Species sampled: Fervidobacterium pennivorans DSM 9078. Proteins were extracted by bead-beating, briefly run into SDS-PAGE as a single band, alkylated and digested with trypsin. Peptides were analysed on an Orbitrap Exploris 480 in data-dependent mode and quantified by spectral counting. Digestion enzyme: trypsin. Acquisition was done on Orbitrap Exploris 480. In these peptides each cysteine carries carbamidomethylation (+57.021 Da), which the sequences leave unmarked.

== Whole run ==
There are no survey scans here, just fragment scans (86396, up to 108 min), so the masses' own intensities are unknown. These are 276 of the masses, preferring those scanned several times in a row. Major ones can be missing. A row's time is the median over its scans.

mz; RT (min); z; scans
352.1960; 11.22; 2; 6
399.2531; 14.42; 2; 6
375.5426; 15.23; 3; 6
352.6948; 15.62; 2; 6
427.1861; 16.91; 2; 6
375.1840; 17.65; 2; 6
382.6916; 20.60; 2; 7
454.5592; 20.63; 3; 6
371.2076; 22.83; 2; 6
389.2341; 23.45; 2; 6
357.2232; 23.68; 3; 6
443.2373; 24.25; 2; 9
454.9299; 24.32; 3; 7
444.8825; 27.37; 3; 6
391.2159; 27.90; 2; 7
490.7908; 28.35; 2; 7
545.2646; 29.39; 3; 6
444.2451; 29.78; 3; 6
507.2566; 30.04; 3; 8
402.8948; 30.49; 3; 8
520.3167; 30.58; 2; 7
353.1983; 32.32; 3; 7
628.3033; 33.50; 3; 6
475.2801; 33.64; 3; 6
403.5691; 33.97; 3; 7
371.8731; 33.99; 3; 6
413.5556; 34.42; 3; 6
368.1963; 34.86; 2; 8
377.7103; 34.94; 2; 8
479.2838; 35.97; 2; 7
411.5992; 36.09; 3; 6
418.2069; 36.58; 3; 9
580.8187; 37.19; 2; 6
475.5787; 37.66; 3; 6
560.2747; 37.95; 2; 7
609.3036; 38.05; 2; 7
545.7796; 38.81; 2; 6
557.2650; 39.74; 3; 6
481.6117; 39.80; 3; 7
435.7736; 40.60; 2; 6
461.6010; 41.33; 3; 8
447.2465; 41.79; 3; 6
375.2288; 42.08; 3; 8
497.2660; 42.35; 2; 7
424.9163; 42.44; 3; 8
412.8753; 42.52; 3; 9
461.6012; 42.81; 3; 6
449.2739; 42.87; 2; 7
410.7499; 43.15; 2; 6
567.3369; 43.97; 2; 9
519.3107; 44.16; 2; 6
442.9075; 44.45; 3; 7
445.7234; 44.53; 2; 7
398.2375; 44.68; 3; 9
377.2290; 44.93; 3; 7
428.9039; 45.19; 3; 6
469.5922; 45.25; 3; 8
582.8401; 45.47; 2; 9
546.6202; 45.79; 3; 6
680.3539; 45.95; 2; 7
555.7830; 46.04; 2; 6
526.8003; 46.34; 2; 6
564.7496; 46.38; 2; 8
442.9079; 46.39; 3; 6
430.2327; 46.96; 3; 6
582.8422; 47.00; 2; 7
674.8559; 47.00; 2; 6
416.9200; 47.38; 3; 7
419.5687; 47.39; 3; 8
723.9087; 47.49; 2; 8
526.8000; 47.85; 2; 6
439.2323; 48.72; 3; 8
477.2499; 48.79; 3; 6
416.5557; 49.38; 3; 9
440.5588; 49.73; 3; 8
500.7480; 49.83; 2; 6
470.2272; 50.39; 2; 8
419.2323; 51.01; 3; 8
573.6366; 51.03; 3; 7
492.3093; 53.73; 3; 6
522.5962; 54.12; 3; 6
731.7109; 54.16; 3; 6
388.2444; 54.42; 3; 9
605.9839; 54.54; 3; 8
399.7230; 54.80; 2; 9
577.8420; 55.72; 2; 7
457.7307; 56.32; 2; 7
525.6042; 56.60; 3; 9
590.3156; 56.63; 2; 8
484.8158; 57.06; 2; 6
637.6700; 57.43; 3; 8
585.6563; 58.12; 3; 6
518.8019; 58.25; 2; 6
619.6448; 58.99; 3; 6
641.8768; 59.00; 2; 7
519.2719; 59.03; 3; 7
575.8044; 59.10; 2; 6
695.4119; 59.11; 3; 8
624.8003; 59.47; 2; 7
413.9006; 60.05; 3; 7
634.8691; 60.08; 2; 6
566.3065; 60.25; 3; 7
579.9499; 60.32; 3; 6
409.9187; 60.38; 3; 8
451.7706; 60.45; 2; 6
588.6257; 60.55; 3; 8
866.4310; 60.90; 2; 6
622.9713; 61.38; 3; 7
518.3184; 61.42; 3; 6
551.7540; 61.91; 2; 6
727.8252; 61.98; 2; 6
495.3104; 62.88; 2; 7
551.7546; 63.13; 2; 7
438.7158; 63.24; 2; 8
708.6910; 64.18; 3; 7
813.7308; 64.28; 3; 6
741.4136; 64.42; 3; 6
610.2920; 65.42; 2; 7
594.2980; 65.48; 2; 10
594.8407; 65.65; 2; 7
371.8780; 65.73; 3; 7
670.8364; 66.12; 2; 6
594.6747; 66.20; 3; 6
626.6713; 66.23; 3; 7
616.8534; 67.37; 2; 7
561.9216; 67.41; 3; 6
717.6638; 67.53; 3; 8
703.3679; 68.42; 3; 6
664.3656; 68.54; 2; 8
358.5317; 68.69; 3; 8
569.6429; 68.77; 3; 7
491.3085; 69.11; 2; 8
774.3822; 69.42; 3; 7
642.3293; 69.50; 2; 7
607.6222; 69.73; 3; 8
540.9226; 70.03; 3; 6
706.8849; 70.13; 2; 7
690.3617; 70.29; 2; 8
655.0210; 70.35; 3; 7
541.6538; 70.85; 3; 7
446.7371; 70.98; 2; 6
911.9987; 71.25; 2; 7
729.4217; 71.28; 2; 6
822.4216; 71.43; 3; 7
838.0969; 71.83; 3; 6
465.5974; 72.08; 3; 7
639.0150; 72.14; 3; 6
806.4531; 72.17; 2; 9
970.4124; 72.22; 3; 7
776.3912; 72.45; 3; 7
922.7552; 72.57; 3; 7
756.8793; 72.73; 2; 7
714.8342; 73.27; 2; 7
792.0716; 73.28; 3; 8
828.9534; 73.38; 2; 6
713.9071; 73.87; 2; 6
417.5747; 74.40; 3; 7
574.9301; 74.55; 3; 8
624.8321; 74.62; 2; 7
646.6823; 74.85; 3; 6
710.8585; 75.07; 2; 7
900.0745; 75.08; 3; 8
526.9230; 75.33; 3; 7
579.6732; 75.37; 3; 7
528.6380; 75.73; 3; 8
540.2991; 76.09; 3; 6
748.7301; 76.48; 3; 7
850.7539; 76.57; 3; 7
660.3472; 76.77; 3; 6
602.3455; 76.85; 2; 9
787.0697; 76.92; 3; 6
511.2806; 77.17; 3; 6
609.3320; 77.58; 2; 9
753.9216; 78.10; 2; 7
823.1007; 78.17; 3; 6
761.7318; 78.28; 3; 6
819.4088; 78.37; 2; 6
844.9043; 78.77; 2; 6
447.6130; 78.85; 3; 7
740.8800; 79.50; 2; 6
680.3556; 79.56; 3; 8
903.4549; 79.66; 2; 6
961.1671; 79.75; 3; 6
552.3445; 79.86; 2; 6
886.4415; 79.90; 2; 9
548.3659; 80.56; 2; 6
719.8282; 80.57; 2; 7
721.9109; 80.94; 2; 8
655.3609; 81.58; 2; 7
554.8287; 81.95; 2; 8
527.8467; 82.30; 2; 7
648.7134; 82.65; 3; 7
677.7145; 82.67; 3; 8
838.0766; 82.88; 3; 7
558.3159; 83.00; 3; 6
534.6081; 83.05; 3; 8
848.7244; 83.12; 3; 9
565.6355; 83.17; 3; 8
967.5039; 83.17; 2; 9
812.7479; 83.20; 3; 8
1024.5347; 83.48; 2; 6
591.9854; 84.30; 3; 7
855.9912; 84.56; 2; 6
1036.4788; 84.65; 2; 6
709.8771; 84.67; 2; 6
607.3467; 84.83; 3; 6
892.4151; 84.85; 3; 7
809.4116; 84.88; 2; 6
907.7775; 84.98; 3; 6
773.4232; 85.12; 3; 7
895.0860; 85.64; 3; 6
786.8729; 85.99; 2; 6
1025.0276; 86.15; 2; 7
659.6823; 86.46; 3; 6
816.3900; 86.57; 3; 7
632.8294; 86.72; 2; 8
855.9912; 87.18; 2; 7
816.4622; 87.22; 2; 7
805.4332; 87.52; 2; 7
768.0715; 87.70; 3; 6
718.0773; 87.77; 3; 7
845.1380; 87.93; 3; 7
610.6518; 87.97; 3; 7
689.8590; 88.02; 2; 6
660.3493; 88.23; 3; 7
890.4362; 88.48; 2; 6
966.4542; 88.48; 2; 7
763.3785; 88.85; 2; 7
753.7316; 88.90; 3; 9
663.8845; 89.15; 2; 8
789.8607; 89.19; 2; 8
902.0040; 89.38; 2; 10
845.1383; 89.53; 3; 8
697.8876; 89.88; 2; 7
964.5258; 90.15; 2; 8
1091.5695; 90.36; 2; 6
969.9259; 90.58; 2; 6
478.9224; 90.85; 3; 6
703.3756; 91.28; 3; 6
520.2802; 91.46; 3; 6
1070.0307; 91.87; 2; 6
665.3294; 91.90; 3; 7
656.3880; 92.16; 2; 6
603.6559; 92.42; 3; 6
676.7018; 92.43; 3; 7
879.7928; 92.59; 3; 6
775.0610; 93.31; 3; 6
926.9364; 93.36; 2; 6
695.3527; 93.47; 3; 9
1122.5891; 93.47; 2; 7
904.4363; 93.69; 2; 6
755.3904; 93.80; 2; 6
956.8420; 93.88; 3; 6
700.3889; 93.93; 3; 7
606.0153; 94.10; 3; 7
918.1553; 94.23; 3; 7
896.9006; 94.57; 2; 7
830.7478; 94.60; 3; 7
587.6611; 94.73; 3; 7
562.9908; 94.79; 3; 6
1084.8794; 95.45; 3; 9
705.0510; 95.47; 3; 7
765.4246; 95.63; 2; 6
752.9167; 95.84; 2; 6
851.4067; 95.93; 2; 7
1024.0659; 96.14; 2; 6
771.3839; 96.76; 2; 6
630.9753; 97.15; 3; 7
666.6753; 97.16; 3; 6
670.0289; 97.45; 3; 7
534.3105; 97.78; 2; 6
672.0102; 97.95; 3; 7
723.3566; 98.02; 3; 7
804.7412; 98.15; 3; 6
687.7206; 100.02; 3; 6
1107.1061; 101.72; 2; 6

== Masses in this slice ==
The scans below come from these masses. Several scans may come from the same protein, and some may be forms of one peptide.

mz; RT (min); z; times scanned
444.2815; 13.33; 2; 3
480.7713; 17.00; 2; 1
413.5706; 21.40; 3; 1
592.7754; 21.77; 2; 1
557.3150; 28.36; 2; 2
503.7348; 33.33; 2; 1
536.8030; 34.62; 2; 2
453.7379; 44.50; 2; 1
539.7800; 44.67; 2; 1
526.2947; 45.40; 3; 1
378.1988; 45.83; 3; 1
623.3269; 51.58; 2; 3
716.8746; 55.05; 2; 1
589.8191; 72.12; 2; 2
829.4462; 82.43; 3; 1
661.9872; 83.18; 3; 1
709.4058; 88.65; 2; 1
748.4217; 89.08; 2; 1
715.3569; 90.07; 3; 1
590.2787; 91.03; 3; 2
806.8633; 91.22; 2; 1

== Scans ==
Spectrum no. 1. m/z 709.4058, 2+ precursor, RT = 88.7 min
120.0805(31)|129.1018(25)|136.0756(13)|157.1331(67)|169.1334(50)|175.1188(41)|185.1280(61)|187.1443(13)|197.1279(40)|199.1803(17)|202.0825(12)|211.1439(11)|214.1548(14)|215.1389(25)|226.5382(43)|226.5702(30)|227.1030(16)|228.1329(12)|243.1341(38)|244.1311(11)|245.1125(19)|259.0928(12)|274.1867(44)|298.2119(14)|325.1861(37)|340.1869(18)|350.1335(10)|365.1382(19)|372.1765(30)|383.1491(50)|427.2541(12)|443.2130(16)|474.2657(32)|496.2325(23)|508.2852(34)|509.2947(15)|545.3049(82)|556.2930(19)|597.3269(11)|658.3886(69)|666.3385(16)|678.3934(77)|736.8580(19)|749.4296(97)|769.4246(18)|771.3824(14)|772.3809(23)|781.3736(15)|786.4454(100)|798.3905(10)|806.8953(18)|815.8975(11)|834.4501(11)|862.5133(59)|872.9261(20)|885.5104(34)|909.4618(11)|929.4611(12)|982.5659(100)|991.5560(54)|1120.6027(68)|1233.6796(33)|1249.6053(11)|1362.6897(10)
Sequence: AIIEEIAGIGIYR (99%)
Marked peaks: {"749.4296": "y7", "678.3934": "y6", "1120.6027": "y10", "157.1331": "a2", "185.1280": "b2", "862.5133": "y8", "991.5560": "y9", "175.1188": "y1", "508.2852": "y4", "1233.6796": "y11", "372.1765": "int. IEE", "556.2930": "b5", "443.2130": "int. EEIA", "298.2119": "b3", "136.0756": "immonium Y", "427.2541": "b4", "228.1329": "int. GIG"}

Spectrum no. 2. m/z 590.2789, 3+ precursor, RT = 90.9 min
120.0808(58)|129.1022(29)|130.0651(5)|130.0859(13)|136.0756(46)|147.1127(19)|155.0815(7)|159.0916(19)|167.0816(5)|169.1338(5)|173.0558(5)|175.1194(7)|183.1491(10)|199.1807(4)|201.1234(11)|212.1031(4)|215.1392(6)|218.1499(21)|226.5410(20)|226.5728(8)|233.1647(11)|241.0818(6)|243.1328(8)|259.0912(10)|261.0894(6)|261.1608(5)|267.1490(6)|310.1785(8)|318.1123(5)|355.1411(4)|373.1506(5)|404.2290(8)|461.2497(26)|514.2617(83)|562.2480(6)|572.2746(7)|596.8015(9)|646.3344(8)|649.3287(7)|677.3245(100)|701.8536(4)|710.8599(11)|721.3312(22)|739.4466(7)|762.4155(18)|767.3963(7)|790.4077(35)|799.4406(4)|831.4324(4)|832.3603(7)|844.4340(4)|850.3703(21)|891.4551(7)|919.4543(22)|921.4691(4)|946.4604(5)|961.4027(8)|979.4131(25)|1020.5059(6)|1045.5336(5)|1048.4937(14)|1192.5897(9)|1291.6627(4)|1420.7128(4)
Sequence: RLEDYIEEMEGWAK (99%)
Marked peaks: {"677.3245": "b5", "514.2617": "b4", "136.0756": "immonium Y", "790.4077": "b6", "129.1022": "y1-H2O", "461.2497": "y4", "979.4131": "y8", "721.3312": "y6", "919.4543": "b7", "850.3703": "y7", "218.1499": "y2", "159.0916": "immonium W", "147.1127": "y1", "762.4155": "a6", "1048.4937": "b8", "130.0859": "y1-NH3", "201.1234": "y2-NH3", "259.0912": "int. EE", "961.4027": "y8-H2O", "404.2290": "y3", "243.1328": "int. LE", "649.3287": "a5", "891.4551": "a7", "832.3603": "y7-H2O", "215.1392": "int. LE-CO", "241.0818": "int. EE-H2O", "261.0894": "int. EM", "318.1123": "int. MEG", "373.1506": "int. EGW", "355.1411": "int. EGW-H2O"}

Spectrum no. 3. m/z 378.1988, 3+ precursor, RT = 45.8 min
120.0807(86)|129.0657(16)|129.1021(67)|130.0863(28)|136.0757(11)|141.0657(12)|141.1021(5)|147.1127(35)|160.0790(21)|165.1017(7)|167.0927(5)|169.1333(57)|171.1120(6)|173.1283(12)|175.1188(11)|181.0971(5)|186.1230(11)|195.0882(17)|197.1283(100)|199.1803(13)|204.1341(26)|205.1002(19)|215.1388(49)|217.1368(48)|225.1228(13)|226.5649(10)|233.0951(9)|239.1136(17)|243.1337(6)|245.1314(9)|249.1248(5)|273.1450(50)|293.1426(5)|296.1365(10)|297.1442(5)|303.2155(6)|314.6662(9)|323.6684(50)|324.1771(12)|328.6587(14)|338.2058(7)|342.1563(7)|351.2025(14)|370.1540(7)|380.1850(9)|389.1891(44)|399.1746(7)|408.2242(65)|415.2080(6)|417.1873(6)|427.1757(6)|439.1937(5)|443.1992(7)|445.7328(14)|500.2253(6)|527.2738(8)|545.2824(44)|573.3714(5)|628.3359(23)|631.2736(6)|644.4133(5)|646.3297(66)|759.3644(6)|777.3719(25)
Sequence: ELLMTHGFGK (99%)
Marked peaks: {"120.0807": "immonium F", "129.1021": "y1-H2O", "646.3297": "y6", "408.2242": "y4", "323.6684": "y6^2", "273.1450": "y5^2", "215.1388": "a2", "217.1368": "int. LM-CO", "389.1891": "y7^2", "545.2824": "y5", "147.1127": "y1", "130.0863": "y1-NH3", "204.1341": "y2", "777.3719": "y7", "205.1002": "int. MT-CO", "195.0882": "int. HG", "239.1136": "int. TH", "351.2025": "y3", "445.7328": "y8^2", "225.1228": "b2-H2O", "186.1230": "y2-H2O", "296.1365": "int. THG", "314.6662": "y6-H2O^2", "245.1314": "int. LM", "233.0951": "int. MT", "380.1850": "y7-H2O^2", "338.2058": "b3-H2O", "399.1746": "int. HGFG", "370.1540": "int. MTH", "342.1563": "int. HGF", "759.3644": "y7-H2O", "427.1757": "int. MTHG", "243.1337": "b2", "167.0927": "int. HG-CO"}

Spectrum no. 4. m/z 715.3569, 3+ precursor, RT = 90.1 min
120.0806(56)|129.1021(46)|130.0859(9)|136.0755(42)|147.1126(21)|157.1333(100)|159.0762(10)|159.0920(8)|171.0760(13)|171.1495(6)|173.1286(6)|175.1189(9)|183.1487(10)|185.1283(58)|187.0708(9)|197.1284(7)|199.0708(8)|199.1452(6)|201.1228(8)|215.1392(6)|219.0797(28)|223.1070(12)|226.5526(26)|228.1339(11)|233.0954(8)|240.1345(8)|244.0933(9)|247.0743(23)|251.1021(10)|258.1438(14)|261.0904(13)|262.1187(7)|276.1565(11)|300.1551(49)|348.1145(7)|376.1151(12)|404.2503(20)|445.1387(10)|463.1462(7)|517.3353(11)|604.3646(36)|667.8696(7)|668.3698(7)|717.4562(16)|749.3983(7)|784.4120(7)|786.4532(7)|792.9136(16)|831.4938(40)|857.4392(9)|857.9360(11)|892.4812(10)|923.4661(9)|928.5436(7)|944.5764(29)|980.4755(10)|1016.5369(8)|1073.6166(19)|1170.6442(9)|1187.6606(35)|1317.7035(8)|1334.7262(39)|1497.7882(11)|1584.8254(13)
Sequence: LADMESYFNELNISLKEK (99%)
Marked peaks: {"157.1333": "a2", "185.1283": "b2", "120.0806": "immonium F", "300.1551": "b3", "129.1021": "y1-H2O", "136.0755": "immonium Y", "831.4938": "y7", "1334.7262": "y11", "604.3646": "y5", "1187.6606": "y10", "944.5764": "y8", "219.0797": "int. DM-CO", "247.0743": "int. DM", "147.1126": "y1", "404.2503": "y3", "1073.6166": "y9", "792.9136": "y13^2", "717.4562": "y6", "258.1438": "y2-H2O", "261.0904": "int. ME", "1584.8254": "y13", "223.1070": "int. SY-CO", "376.1151": "int. DME", "1497.7882": "y12", "276.1565": "y2", "517.3353": "y4", "857.9360": "y14^2 13C", "228.1339": "int. LN", "159.0762": "int. AD-CO", "251.1021": "int. SY", "980.4755": "y16^2", "187.0708": "int. AD", "130.0859": "y1-NH3", "857.4392": "y14^2", "1170.6442": "y10-NH3", "244.0933": "int. NE", "201.1228": "int. IS", "233.0954": "int. ME-CO", "1317.7035": "y11-NH3", "784.4120": "y13-NH3^2", "668.3698": "y11^2 13C", "463.1462": "int. DMES", "262.1187": "int. FN", "749.3983": "y12^2", "667.8696": "y11^2", "173.1286": "int. IS-CO"}

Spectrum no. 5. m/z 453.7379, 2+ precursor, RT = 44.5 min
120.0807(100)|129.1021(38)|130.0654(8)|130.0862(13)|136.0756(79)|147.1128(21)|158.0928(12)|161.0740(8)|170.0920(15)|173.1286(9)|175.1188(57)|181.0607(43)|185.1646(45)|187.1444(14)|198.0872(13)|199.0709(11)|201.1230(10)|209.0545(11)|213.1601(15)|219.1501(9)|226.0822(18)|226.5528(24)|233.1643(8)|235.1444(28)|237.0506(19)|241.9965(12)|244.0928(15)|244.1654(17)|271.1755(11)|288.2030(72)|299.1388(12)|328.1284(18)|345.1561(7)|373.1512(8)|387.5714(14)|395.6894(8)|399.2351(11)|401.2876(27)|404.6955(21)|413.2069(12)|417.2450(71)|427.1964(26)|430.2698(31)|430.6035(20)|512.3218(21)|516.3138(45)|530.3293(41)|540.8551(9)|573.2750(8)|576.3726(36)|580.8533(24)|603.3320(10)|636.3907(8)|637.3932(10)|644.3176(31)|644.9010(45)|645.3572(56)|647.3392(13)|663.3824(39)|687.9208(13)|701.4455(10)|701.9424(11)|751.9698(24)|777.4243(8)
Sequence: ENFVEIR (99%)
Marked peaks: {"120.0807": "immonium F", "288.2030": "y2", "417.2450": "y3", "175.1188": "y1", "516.3138": "y4", "663.3824": "y5", "226.0822": "b2-H2O", "244.0928": "b2", "158.0928": "y1-NH3", "271.1755": "y2-NH3", "399.2351": "y3-H2O", "373.1512": "b3-H2O", "777.4243": "y6"}

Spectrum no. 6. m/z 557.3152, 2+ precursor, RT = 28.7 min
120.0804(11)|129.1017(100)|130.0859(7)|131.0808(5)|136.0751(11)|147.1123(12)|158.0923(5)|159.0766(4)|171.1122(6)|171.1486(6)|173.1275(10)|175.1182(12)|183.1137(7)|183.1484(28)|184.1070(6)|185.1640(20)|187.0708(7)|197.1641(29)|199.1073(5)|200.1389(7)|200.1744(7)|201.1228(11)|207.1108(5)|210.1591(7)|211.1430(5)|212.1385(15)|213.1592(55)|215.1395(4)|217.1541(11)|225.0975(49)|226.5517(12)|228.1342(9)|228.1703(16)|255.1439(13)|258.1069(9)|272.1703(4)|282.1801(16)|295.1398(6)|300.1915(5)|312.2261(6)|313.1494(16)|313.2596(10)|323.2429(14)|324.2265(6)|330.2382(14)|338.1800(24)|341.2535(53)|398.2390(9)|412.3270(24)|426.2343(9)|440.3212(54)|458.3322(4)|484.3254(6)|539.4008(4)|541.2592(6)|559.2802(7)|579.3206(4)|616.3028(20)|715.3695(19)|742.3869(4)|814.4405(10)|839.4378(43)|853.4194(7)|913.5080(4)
Sequence: VTVVVGPNGSGK (90%)
Marked peaks: {"129.1017": "y1-H2O", "616.3028": "y7", "715.3695": "y8", "282.1801": "b3-H2O", "147.1123": "y1", "201.1228": "b2", "814.4405": "y9", "173.1275": "a2", "559.2802": "y6", "130.0859": "y1-NH3", "183.1137": "b2-H2O", "300.1915": "b3", "913.5080": "y10"}

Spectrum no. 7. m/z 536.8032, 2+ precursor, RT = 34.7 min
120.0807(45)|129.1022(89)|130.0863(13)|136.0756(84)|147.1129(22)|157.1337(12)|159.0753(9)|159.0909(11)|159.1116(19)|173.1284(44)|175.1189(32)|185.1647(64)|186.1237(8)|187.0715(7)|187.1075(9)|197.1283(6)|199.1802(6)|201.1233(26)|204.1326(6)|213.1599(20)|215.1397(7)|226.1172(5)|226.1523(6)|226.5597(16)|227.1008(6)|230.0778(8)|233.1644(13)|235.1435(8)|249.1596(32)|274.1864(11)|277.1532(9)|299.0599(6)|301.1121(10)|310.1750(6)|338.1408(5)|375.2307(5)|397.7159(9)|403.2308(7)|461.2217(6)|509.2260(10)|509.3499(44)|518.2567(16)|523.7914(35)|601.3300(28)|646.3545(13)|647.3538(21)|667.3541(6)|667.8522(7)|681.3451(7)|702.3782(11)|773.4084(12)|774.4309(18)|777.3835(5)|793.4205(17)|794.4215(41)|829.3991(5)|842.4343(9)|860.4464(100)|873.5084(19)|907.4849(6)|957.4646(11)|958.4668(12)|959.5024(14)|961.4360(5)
Sequence: IVSATPESLR (99%)
Marked peaks: {"860.4464": "y8", "185.1647": "a2", "175.1189": "y1", "601.3300": "y5", "213.1599": "b2", "773.4084": "y7", "702.3782": "y6", "842.4343": "y8-H2O", "375.2307": "y3"}

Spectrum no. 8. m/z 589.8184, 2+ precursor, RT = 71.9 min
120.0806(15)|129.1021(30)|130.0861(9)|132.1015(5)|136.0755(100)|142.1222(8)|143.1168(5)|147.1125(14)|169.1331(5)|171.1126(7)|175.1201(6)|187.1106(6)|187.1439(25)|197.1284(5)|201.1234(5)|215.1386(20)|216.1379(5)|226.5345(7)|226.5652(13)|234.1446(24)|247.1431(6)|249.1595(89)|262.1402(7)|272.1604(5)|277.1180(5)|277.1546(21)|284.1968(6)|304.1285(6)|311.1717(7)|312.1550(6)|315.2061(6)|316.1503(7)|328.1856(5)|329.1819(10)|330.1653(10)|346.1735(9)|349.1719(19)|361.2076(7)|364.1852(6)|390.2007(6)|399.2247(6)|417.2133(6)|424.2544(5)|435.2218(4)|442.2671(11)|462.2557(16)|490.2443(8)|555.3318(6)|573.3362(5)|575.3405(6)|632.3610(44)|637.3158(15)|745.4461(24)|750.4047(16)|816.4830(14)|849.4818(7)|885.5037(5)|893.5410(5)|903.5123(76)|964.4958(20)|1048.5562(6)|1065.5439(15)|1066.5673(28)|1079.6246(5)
Sequence: ITDVLFEVDK (99%)
Marked peaks: {"129.1021": "y1-H2O", "187.1439": "a2", "964.4958": "y8", "215.1386": "b2", "750.4047": "y6", "1065.5439": "y9", "637.3158": "y5", "120.0806": "immonium F", "147.1125": "y1", "330.1653": "b3", "130.0861": "y1-NH3", "361.2076": "y3", "262.1402": "y2", "316.1503": "int. TDV", "312.1550": "b3-H2O", "390.2007": "int. LFE", "328.1856": "int. DVL", "197.1284": "b2-H2O"}
Looks chimeric with: IYSAIGLLDSK (2+), giving y2 234.1446, b2 277.1546, y3 349.1719, b3 364.1852, b4 435.2218, y4 462.2557, y5 575.3405, y6 632.3610, y7 745.4461, y8 816.4830, y9 903.5123

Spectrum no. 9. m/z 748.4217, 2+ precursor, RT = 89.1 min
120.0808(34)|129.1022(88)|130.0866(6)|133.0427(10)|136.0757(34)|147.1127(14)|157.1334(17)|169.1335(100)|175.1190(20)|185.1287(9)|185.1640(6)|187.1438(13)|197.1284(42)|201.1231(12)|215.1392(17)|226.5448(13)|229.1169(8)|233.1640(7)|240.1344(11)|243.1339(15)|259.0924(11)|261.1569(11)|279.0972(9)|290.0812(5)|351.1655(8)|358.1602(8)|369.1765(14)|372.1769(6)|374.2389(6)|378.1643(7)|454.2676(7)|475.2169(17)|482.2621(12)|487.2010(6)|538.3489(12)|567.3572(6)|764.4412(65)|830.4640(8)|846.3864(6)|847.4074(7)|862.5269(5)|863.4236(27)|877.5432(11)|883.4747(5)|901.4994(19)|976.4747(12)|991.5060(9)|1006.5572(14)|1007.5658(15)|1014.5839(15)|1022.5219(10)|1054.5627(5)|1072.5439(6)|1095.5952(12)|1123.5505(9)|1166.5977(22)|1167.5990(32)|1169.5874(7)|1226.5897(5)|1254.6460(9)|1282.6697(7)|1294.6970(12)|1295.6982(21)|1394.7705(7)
Sequence: [Gln->pyro-Glu]-QKEILAEIDVLNK (90%)
Marked peaks: {"129.1022": "y1-H2O", "901.4994": "y8", "1014.5839": "y9", "369.1765": "b3", "147.1127": "y1", "482.2621": "b4", "261.1569": "y2", "240.1344": "b2", "351.1655": "b3-H2O", "830.4640": "y7", "454.2676": "a4", "130.0866": "y1-NH3", "374.2389": "y3"}

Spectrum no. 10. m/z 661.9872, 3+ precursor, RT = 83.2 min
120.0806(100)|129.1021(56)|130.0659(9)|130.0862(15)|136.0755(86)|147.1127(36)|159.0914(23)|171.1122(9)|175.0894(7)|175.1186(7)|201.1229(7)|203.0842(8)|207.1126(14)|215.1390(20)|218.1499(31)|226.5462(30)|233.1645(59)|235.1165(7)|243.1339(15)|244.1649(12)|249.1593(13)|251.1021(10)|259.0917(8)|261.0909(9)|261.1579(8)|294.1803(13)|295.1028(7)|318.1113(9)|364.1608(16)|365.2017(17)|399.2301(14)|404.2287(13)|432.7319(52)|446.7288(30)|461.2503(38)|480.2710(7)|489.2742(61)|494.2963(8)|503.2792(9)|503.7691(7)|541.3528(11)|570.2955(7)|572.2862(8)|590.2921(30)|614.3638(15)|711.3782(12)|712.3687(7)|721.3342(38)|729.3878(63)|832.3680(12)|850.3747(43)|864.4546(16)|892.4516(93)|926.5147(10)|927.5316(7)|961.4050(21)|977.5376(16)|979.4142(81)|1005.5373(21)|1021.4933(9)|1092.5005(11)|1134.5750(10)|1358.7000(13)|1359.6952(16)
Against scan 2, this peptide measures about 215.12 Da heavier. Recurring here: scan 2's y1, y2, y3, y4, y6, y7 and y8. Moved by the same mass: scan 2's b4 to 729.3878 (b6 here), b5 to 892.4516 (b7 here), b6 to 1005.5373 (b8 here), b7 to 1134.5750 (b9 here).
Sequence: SKRLEDYIEEMEGWAK (99%)
Marked peaks: {"892.4516": "b7", "136.0755": "immonium Y", "979.4142": "y8", "729.3878": "b6", "129.1021": "y1-H2O", "850.3747": "y7", "461.2503": "y4", "721.3342": "y6", "147.1127": "y1", "218.1499": "y2", "590.2921": "y5", "446.7288": "b7^2", "159.0914": "immonium W", "961.4050": "y8-H2O", "1005.5373": "b8", "215.1390": "int. LE-CO", "365.2017": "b6^2", "864.4546": "a7", "977.5376": "a8", "614.3638": "b5", "243.1339": "int. LE", "130.0862": "y1-NH3", "404.2287": "y3", "832.3680": "y7-H2O", "711.3782": "b6-H2O", "1092.5005": "y9", "1134.5750": "b9", "261.0909": "int. EM", "318.1113": "int. MEG", "259.0917": "int. EE", "572.2862": "y5-H2O", "201.1229": "y2-NH3", "712.3687": "b6-NH3"}

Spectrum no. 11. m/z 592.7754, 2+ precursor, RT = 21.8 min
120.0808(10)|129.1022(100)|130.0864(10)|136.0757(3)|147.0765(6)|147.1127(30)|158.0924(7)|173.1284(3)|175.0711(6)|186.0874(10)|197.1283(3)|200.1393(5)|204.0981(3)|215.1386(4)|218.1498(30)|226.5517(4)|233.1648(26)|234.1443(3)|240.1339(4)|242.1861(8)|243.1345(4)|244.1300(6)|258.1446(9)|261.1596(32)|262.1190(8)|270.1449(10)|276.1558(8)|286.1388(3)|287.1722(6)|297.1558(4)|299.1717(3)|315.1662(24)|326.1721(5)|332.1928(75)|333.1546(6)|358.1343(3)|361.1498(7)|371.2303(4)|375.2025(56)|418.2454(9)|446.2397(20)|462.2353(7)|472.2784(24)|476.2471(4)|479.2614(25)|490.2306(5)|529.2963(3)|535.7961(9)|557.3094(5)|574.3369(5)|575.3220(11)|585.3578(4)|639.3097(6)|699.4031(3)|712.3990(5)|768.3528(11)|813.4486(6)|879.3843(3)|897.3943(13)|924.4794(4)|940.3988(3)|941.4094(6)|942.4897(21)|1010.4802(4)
Sequence: SSLEEYNQSK (90%)
Marked peaks: {"129.1022": "y1-H2O", "147.1127": "y1", "897.3943": "y7", "768.3528": "y6", "270.1449": "b3-H2O", "130.0864": "y1-NH3", "639.3097": "y5", "147.0765": "a2", "175.0711": "b2", "1010.4802": "y8", "476.2471": "y4", "136.0757": "immonium Y", "879.3843": "y7-H2O", "234.1443": "y2"}

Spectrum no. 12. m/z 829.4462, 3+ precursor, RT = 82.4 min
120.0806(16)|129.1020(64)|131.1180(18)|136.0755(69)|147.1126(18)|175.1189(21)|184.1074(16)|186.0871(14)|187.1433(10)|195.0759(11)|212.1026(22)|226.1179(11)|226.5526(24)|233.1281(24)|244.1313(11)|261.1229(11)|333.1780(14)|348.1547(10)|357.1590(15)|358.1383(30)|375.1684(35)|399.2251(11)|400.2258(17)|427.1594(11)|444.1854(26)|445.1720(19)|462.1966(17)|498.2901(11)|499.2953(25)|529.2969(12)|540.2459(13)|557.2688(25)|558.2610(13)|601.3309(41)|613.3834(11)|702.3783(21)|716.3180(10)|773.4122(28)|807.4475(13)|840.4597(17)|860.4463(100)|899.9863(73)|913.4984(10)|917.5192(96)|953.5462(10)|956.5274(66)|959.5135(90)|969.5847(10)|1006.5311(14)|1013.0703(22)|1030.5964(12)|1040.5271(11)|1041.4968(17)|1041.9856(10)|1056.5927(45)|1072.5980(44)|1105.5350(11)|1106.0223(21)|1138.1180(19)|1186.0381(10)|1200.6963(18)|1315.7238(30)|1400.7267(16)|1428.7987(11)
Compared with scan 7, this peptide measures about 1413.72 Da heavier. The peaks in common include scan 7's y1, y5, y6, y7 and y8.
Sequence: NPYSIIGQGQIDKIVSATPESLR (99%)
Marked peaks: {"860.4463": "y8", "959.5135": "y9", "899.9863": "y17^2", "136.0755": "immonium Y", "956.5274": "y18^2", "1056.5927": "y20^2", "1072.5980": "y10", "601.3309": "y5", "375.1684": "b3", "1315.7238": "y12", "358.1383": "b3-NH3", "773.4122": "y7", "444.1854": "b4-H2O", "557.2688": "b5-H2O", "233.1281": "int. PY-CO", "212.1026": "b2", "1013.0703": "y19^2", "175.1189": "y1", "702.3783": "y6", "1138.1180": "y21^2", "445.1720": "b4-NH3", "1200.6963": "y11", "1041.4968": "b10-NH3", "462.1966": "b4", "184.1074": "a2", "357.1590": "b3-H2O", "186.0871": "int. GQ", "807.4475": "y15^2", "558.2610": "b5-NH3", "195.0759": "b2-NH3", "244.1313": "y4-NH3^2", "261.1229": "int. PY", "1428.7987": "y13", "348.1547": "int. PYS"}

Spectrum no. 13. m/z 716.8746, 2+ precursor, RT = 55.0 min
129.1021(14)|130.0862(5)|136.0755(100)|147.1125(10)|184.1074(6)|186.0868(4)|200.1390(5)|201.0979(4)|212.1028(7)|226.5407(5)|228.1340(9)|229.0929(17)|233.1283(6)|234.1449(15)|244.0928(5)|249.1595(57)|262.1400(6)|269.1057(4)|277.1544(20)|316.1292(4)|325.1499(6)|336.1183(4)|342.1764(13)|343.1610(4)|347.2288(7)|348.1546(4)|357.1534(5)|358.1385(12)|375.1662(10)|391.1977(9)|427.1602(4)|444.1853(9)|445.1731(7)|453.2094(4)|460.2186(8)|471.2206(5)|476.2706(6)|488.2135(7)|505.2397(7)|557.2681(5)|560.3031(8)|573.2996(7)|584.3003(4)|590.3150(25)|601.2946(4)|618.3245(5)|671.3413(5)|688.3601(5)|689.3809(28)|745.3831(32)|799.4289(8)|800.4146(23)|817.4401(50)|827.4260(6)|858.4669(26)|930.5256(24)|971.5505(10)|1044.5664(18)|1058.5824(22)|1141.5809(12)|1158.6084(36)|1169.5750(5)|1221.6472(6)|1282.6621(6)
Compared with scan 12, this peptide measures about 1053.58 Da lighter. Recurring here: that scan's b2 and b3. Shifted by that mass: scan 12's y11 to 147.1125 (y1 here), y12 to 262.1400 (y2 here).
Sequence: NPYSIIGQGQIDK (99%)
Marked peaks: {"136.0755": "immonium Y", "745.3831": "b7", "858.4669": "y8", "1058.5824": "y10", "129.1021": "y1-H2O", "358.1385": "b3-NH3", "971.5505": "y9", "147.1125": "y1", "375.1662": "b3", "444.1853": "b4-H2O", "560.3031": "y5", "212.1028": "b2", "445.1731": "b4-NH3", "1221.6472": "y11", "262.1400": "y2", "184.1074": "a2", "130.0862": "y1-NH3", "557.2681": "b5-H2O", "688.3601": "b6", "671.3413": "b6-NH3", "357.1534": "b3-H2O", "348.1546": "int. PYS"}

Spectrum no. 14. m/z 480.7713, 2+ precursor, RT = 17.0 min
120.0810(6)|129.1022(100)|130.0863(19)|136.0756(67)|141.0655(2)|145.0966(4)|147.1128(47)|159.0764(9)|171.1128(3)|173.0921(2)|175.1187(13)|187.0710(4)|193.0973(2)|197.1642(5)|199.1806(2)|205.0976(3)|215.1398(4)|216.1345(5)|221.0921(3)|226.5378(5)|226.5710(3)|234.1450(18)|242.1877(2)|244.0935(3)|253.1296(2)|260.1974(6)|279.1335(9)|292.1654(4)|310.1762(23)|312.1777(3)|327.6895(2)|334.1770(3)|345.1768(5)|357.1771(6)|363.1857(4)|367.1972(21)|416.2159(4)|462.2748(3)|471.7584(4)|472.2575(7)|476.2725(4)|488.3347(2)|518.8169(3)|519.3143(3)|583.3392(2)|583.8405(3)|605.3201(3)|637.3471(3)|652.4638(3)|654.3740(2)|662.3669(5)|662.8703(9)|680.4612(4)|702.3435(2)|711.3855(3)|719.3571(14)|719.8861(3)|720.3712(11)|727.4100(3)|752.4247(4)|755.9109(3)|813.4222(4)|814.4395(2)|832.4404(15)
Sequence: KLNELESK (99%)
Marked peaks: {"129.1022": "y1-H2O", "147.1128": "y1", "130.0863": "y1-NH3", "234.1450": "y2", "832.4404": "y7", "719.3571": "y6", "472.2575": "precursor-NH3^2", "357.1771": "int. LNE", "216.1345": "y2-H2O", "345.1768": "y3-H2O", "476.2725": "y4", "363.1857": "y3", "471.7584": "precursor-H2O^2", "727.4100": "b6", "605.3201": "y5", "814.4395": "b7", "702.3435": "y6-NH3", "242.1877": "b2"}

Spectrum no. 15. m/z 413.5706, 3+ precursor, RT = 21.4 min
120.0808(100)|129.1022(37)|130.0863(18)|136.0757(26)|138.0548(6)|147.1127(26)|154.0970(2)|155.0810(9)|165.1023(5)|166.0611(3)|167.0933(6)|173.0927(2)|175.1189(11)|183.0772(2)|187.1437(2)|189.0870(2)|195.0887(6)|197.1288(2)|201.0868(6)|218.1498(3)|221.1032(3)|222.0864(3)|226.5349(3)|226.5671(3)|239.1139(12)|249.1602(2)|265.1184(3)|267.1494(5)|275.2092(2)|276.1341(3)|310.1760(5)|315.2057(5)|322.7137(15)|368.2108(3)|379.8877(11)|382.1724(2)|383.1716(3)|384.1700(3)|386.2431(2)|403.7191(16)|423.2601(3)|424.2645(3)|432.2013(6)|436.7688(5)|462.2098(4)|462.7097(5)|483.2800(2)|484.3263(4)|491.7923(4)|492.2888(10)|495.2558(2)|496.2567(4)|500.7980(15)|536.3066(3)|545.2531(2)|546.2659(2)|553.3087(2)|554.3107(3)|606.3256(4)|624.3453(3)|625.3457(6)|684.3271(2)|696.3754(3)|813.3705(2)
Sequence: THQLDTIVRR (90%)
Marked peaks: {"500.7980": "y8^2", "322.7137": "y5^2", "239.1139": "b2", "379.8877": "y9^3", "175.1189": "y1", "492.2888": "y8-NH3^2", "436.7688": "y7^2", "491.7923": "y8-H2O^2", "221.1032": "b2-H2O"}

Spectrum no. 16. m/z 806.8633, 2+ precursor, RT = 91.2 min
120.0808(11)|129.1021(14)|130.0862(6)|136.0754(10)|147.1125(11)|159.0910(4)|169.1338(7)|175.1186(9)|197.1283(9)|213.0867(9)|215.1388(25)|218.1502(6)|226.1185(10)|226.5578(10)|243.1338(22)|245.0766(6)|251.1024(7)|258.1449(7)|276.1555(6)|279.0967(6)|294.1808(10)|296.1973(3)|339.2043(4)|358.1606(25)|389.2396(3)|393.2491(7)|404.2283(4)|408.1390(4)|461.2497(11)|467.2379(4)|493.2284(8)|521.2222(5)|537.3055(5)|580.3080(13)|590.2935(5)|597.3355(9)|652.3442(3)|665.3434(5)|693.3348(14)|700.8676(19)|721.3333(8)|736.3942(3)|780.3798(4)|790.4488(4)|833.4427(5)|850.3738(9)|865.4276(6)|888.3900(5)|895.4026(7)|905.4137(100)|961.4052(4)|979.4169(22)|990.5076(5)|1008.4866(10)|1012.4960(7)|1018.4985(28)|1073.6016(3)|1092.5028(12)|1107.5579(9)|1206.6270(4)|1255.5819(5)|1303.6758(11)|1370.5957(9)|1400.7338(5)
Relative to scan 2, the neutral mass is about 156.10 Da lighter. Recurring here: that scan's y1, y2, y3, y4, y6, y7 and y8. Shifted by that mass: that scan's b4 to 358.1606 (b3 here), b5 to 521.2222 (b4 here).
Sequence: LEDYIEEMEGWAK (99%)
Marked peaks: {"358.1606": "b3", "215.1388": "a2", "979.4169": "y8", "243.1338": "b2", "129.1021": "y1-H2O", "1092.5028": "y9", "147.1125": "y1", "461.2497": "y4", "136.0754": "immonium Y", "1370.5957": "y11", "850.3738": "y7", "493.2284": "a4", "721.3333": "y6", "130.0862": "y1-NH3", "218.1502": "y2", "590.2935": "y5", "521.2222": "b4", "961.4052": "y8-H2O", "159.0910": "immonium W", "404.2283": "y3", "408.1390": "int. EDY"}

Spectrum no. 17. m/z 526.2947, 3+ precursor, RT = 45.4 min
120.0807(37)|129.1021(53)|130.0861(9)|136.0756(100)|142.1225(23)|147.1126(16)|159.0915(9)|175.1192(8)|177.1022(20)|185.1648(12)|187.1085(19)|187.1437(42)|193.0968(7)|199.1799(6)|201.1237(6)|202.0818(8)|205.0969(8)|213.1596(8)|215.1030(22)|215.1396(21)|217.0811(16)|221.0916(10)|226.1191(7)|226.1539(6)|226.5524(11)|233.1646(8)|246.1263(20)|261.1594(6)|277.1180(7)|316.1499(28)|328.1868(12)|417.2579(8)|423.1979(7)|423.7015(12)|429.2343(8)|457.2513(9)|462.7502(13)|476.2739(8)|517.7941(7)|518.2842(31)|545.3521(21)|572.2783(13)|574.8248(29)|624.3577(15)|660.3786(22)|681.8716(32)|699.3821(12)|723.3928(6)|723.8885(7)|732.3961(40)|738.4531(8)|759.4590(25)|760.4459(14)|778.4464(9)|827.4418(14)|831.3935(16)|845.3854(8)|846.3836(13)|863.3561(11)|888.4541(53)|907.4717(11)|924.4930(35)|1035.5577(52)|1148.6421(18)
Against scan 8, this peptide measures about 398.24 Da heavier. Recurring here: scan 8's b2 and y1. Shifted by that mass: scan 8's y2 to 660.3786 (y5 here), y5 to 1035.5577 (y8 here), y6 to 1148.6421 (y9 here).
Sequence: ITDVLFEVDKNRK (99%)
Marked peaks: {"129.1021": "y1-H2O", "1035.5577": "y8", "187.1437": "a2", "732.3961": "y12^2", "120.0807": "immonium F", "681.8716": "y11^2", "518.2842": "y8^2", "574.8248": "y9^2", "316.1499": "int. TDV", "660.3786": "y5", "545.3521": "y4", "215.1396": "b2", "1148.6421": "y9", "147.1126": "y1", "624.3577": "y10^2", "328.1868": "int. DVL", "130.0861": "y1-NH3", "417.2579": "y3", "429.2343": "b4", "723.8885": "y12-NH3^2", "723.3928": "y12-H2O^2"}

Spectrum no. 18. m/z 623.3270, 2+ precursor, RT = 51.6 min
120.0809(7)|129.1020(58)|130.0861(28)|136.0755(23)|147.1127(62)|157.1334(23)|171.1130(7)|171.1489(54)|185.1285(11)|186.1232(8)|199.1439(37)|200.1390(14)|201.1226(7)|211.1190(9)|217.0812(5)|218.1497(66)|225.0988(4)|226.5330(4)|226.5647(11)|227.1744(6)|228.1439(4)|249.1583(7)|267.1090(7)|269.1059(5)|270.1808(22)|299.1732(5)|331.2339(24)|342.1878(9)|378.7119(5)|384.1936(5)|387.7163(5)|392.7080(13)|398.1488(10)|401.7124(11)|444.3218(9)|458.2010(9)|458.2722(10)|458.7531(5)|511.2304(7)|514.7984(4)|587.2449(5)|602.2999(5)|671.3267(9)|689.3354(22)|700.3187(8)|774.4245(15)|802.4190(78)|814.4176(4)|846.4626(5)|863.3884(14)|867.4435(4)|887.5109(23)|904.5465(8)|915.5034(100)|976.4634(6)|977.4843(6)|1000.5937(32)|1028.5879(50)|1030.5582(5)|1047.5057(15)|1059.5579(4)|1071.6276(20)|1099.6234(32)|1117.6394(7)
Sequence: VVALYLEHSQS (99%)
Marked peaks: {"171.1489": "a2", "199.1439": "b2", "136.0755": "immonium Y", "270.1808": "b3", "1047.5057": "y9", "863.3884": "y7", "458.2010": "y4", "700.3187": "y6", "976.4634": "y8", "587.2449": "y5", "217.0812": "y2-NH3"}

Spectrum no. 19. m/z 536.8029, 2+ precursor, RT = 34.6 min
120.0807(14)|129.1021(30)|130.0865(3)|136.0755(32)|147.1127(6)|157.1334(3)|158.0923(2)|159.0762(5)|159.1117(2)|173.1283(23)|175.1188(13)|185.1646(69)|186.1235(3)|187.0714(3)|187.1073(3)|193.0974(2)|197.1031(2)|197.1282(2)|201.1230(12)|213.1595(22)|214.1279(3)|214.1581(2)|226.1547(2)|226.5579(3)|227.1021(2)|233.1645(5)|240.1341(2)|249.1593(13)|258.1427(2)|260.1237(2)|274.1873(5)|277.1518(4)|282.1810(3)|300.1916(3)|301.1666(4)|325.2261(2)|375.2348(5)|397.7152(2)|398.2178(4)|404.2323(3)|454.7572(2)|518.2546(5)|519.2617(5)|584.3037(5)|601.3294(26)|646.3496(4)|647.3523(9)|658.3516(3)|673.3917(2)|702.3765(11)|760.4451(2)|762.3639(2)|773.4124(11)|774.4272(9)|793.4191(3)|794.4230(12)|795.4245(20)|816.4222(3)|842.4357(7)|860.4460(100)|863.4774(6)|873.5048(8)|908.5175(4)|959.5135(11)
Same precursor as scan 7 and at about the same time. The peaks in common include scan 7's b2, y1, y3, y5, y6, y7 and y8.
Sequence: IVSATPESLR (99%)
Marked peaks: {"860.4460": "y8", "185.1646": "a2", "601.3294": "y5", "173.1283": "int. SL-CO", "213.1595": "b2", "175.1188": "y1", "201.1230": "int. SL", "959.5135": "y9", "773.4124": "y7", "702.3765": "y6", "842.4357": "y8-H2O", "375.2348": "y3", "159.0762": "int. SA", "584.3037": "y5-NH3", "301.1666": "y5^2", "300.1916": "b3", "187.1073": "int. VS", "282.1810": "b3-H2O", "159.1117": "int. VS-CO", "158.0923": "y1-NH3", "260.1237": "int. SAT", "227.1021": "int. PE", "240.1341": "int. VSA-H2O", "258.1427": "int. VSA"}

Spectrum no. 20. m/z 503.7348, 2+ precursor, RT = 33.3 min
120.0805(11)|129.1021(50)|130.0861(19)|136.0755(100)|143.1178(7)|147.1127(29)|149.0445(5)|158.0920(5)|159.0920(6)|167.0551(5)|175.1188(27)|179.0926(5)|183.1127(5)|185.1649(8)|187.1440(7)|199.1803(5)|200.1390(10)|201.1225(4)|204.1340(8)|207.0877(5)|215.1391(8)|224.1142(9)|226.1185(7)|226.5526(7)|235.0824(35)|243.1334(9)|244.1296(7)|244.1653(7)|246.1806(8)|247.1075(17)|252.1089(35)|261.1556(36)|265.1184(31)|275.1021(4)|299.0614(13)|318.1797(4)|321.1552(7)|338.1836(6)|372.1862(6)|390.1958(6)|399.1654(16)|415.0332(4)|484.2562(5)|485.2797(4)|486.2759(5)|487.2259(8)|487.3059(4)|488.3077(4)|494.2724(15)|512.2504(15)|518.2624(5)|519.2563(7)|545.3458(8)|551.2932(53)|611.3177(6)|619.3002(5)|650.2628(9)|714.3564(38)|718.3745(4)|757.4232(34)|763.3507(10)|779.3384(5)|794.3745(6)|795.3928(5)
Sequence: EYYGGVYR (99%)
Marked peaks: {"136.0755": "immonium Y", "551.2932": "y5", "714.3564": "y6", "265.1184": "a2", "175.1188": "y1", "494.2724": "y4", "321.1552": "y2-NH3", "338.1836": "y2", "158.0920": "y1-NH3", "275.1021": "b2-H2O"}

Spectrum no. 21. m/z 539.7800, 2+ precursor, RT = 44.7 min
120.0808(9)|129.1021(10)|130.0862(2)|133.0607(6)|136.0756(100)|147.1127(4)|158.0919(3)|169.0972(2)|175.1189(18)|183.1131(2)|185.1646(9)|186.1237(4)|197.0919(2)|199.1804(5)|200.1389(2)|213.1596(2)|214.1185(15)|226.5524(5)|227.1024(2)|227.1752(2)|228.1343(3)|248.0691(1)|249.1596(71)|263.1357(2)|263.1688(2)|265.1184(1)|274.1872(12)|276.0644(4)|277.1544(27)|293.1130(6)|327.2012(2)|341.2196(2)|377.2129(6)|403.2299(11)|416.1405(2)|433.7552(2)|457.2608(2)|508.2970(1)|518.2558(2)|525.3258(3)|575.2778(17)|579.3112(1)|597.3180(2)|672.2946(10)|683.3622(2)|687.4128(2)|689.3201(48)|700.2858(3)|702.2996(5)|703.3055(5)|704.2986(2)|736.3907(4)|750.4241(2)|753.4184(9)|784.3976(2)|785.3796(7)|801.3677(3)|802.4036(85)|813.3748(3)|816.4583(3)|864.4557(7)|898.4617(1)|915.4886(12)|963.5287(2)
Sequence: YLLNGDEVR (99%)
Marked peaks: {"136.0756": "immonium Y", "802.4036": "y7", "249.1596": "a2", "689.3201": "y6", "277.1544": "b2", "175.1189": "y1", "575.2778": "y5", "915.4886": "y8", "274.1872": "y2", "403.2299": "y3", "672.2946": "y6-NH3", "785.3796": "y7-NH3", "199.1804": "int. LL-CO", "228.1343": "int. LN", "158.0919": "y1-NH3", "518.2558": "y4", "200.1389": "int. LN-CO", "416.1405": "int. NGDE", "227.1752": "int. LL", "341.2196": "int. LLN", "784.3976": "y7-H2O", "898.4617": "y8-NH3"}

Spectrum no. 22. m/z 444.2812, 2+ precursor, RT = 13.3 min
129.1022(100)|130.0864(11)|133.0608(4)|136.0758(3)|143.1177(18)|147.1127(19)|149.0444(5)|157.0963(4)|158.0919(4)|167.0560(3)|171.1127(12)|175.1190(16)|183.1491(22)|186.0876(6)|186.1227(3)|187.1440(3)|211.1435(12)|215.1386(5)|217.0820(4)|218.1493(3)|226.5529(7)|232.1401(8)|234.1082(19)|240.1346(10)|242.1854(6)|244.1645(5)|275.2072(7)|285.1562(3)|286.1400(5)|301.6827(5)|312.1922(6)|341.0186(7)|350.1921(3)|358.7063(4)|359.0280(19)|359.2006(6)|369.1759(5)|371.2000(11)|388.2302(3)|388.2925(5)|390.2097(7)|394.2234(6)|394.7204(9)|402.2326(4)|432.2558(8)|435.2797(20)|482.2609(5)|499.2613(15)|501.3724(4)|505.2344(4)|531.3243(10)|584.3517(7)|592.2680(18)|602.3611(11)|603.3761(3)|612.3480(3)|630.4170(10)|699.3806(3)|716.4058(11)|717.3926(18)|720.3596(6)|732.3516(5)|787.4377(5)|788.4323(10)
Sequence: EKEILKK (90%)
Marked peaks: {"129.1022": "y1-H2O", "435.2797": "precursor-H2O^2", "147.1127": "y1", "130.0864": "y1-NH3", "630.4170": "y5", "240.1346": "b2-H2O", "275.2072": "y2", "388.2925": "y3", "482.2609": "b4-H2O", "369.1759": "b3-H2O", "501.3724": "y4"}
Looks chimeric with: VANAVKER (2+), giving b2 171.1127, y1 175.1190, b3 285.1562, y3 432.2558, y4 531.3243, y5 602.3611, y6 716.4058, y7 787.4377

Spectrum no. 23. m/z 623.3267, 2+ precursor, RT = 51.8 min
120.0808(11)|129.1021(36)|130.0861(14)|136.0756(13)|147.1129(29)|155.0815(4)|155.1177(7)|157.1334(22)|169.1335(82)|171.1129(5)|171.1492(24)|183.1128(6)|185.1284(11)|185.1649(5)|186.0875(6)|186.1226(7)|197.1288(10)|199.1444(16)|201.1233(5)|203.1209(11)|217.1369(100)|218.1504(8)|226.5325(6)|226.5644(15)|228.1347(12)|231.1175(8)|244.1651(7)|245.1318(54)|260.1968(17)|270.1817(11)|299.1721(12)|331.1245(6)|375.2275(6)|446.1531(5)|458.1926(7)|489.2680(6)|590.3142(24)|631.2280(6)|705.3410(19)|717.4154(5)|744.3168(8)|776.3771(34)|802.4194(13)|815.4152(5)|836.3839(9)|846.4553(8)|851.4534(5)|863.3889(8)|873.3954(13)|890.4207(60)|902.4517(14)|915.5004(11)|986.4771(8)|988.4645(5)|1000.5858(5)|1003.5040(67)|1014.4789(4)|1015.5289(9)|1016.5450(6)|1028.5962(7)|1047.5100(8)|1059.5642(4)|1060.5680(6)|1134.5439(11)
Same precursor as scan 18 and at about the same time. The peaks in common include scan 18's b2, b3, y4, y7 and y9.
Sequence: VVALYLEHSQS (70%) or VMISYWYRK (15%) or something else (15%)
The fragments do not clearly separate these candidates.
Marked peaks for the leading candidate: {"171.1492": "a2", "199.1444": "b2", "136.0756": "immonium Y", "270.1817": "b3", "1047.5100": "y9", "863.3889": "y7", "458.1926": "y4"}
Looks chimeric with: LMLNADTNDLK (2+), giving y1 147.1129, b2 245.1318, y2 260.1968, y4 489.2680, y5 590.3142, y6 705.3410, y7 776.3771, y8 890.4207, y9 1003.5040, y10 1134.5439

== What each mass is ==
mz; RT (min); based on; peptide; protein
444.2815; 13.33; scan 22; EKEILKK; smc
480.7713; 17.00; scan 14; KLNELESK; smc
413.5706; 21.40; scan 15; THQLDTIVRR; smc
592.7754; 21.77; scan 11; SSLEEYNQSK; smc
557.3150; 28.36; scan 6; VTVVVGPNGSGK; smc
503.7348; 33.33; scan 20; EYYGGVYR; smc
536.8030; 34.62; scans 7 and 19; IVSATPESLR; smc
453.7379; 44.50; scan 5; ENFVEIR; Phosphoesterase (MutT family) (H9UES7)
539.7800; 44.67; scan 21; YLLNGDEVR; smc
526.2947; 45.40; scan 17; ITDVLFEVDKNRK; smc
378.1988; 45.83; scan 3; ELLMTHGFGK; smc
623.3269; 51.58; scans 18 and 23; VVALYLEHSQS; Phosphoesterase (MutT family) (H9UES7)
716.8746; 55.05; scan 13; NPYSIIGQGQIDK; smc
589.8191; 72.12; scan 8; ITDVLFEVDK; smc
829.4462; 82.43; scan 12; NPYSIIGQGQIDKIVSATPESLR; smc
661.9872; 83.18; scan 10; SKRLEDYIEEMEGWAK; Phosphoesterase (MutT family) (H9UES7)
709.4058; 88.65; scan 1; AIIEEIAGIGIYR; smc
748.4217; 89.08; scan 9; [Gln->pyro-Glu]-QKEILAEIDVLNK; smc
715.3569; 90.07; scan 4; LADMESYFNELNISLKEK; smc
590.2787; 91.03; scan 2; RLEDYIEEMEGWAK; Phosphoesterase (MutT family) (H9UES7)
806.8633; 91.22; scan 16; LEDYIEEMEGWAK; Phosphoesterase (MutT family) (H9UES7)

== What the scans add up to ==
- Scans 1, 3, 4, 6, 7, 8, 9, 11, 12, 13, 14, 15, 17, 19, 20, 21 and 22: 16 peptides of Chromosome partition protein Smc (smc, H9UEK4). These scans cover residues 26-37, 105-113, 119-164, 184-196, 221-228, 234-251, 303-310, 371-377, 456-465 and 469-491 of its 1164 residues.
- Scans 2, 5, 10, 16 and 18: 5 peptides of Phosphoesterase (MutT family) (Ferpe_1972, H9UES7). These scans cover residues 167-200 of its 200 residues. Scan 23 may belong here too.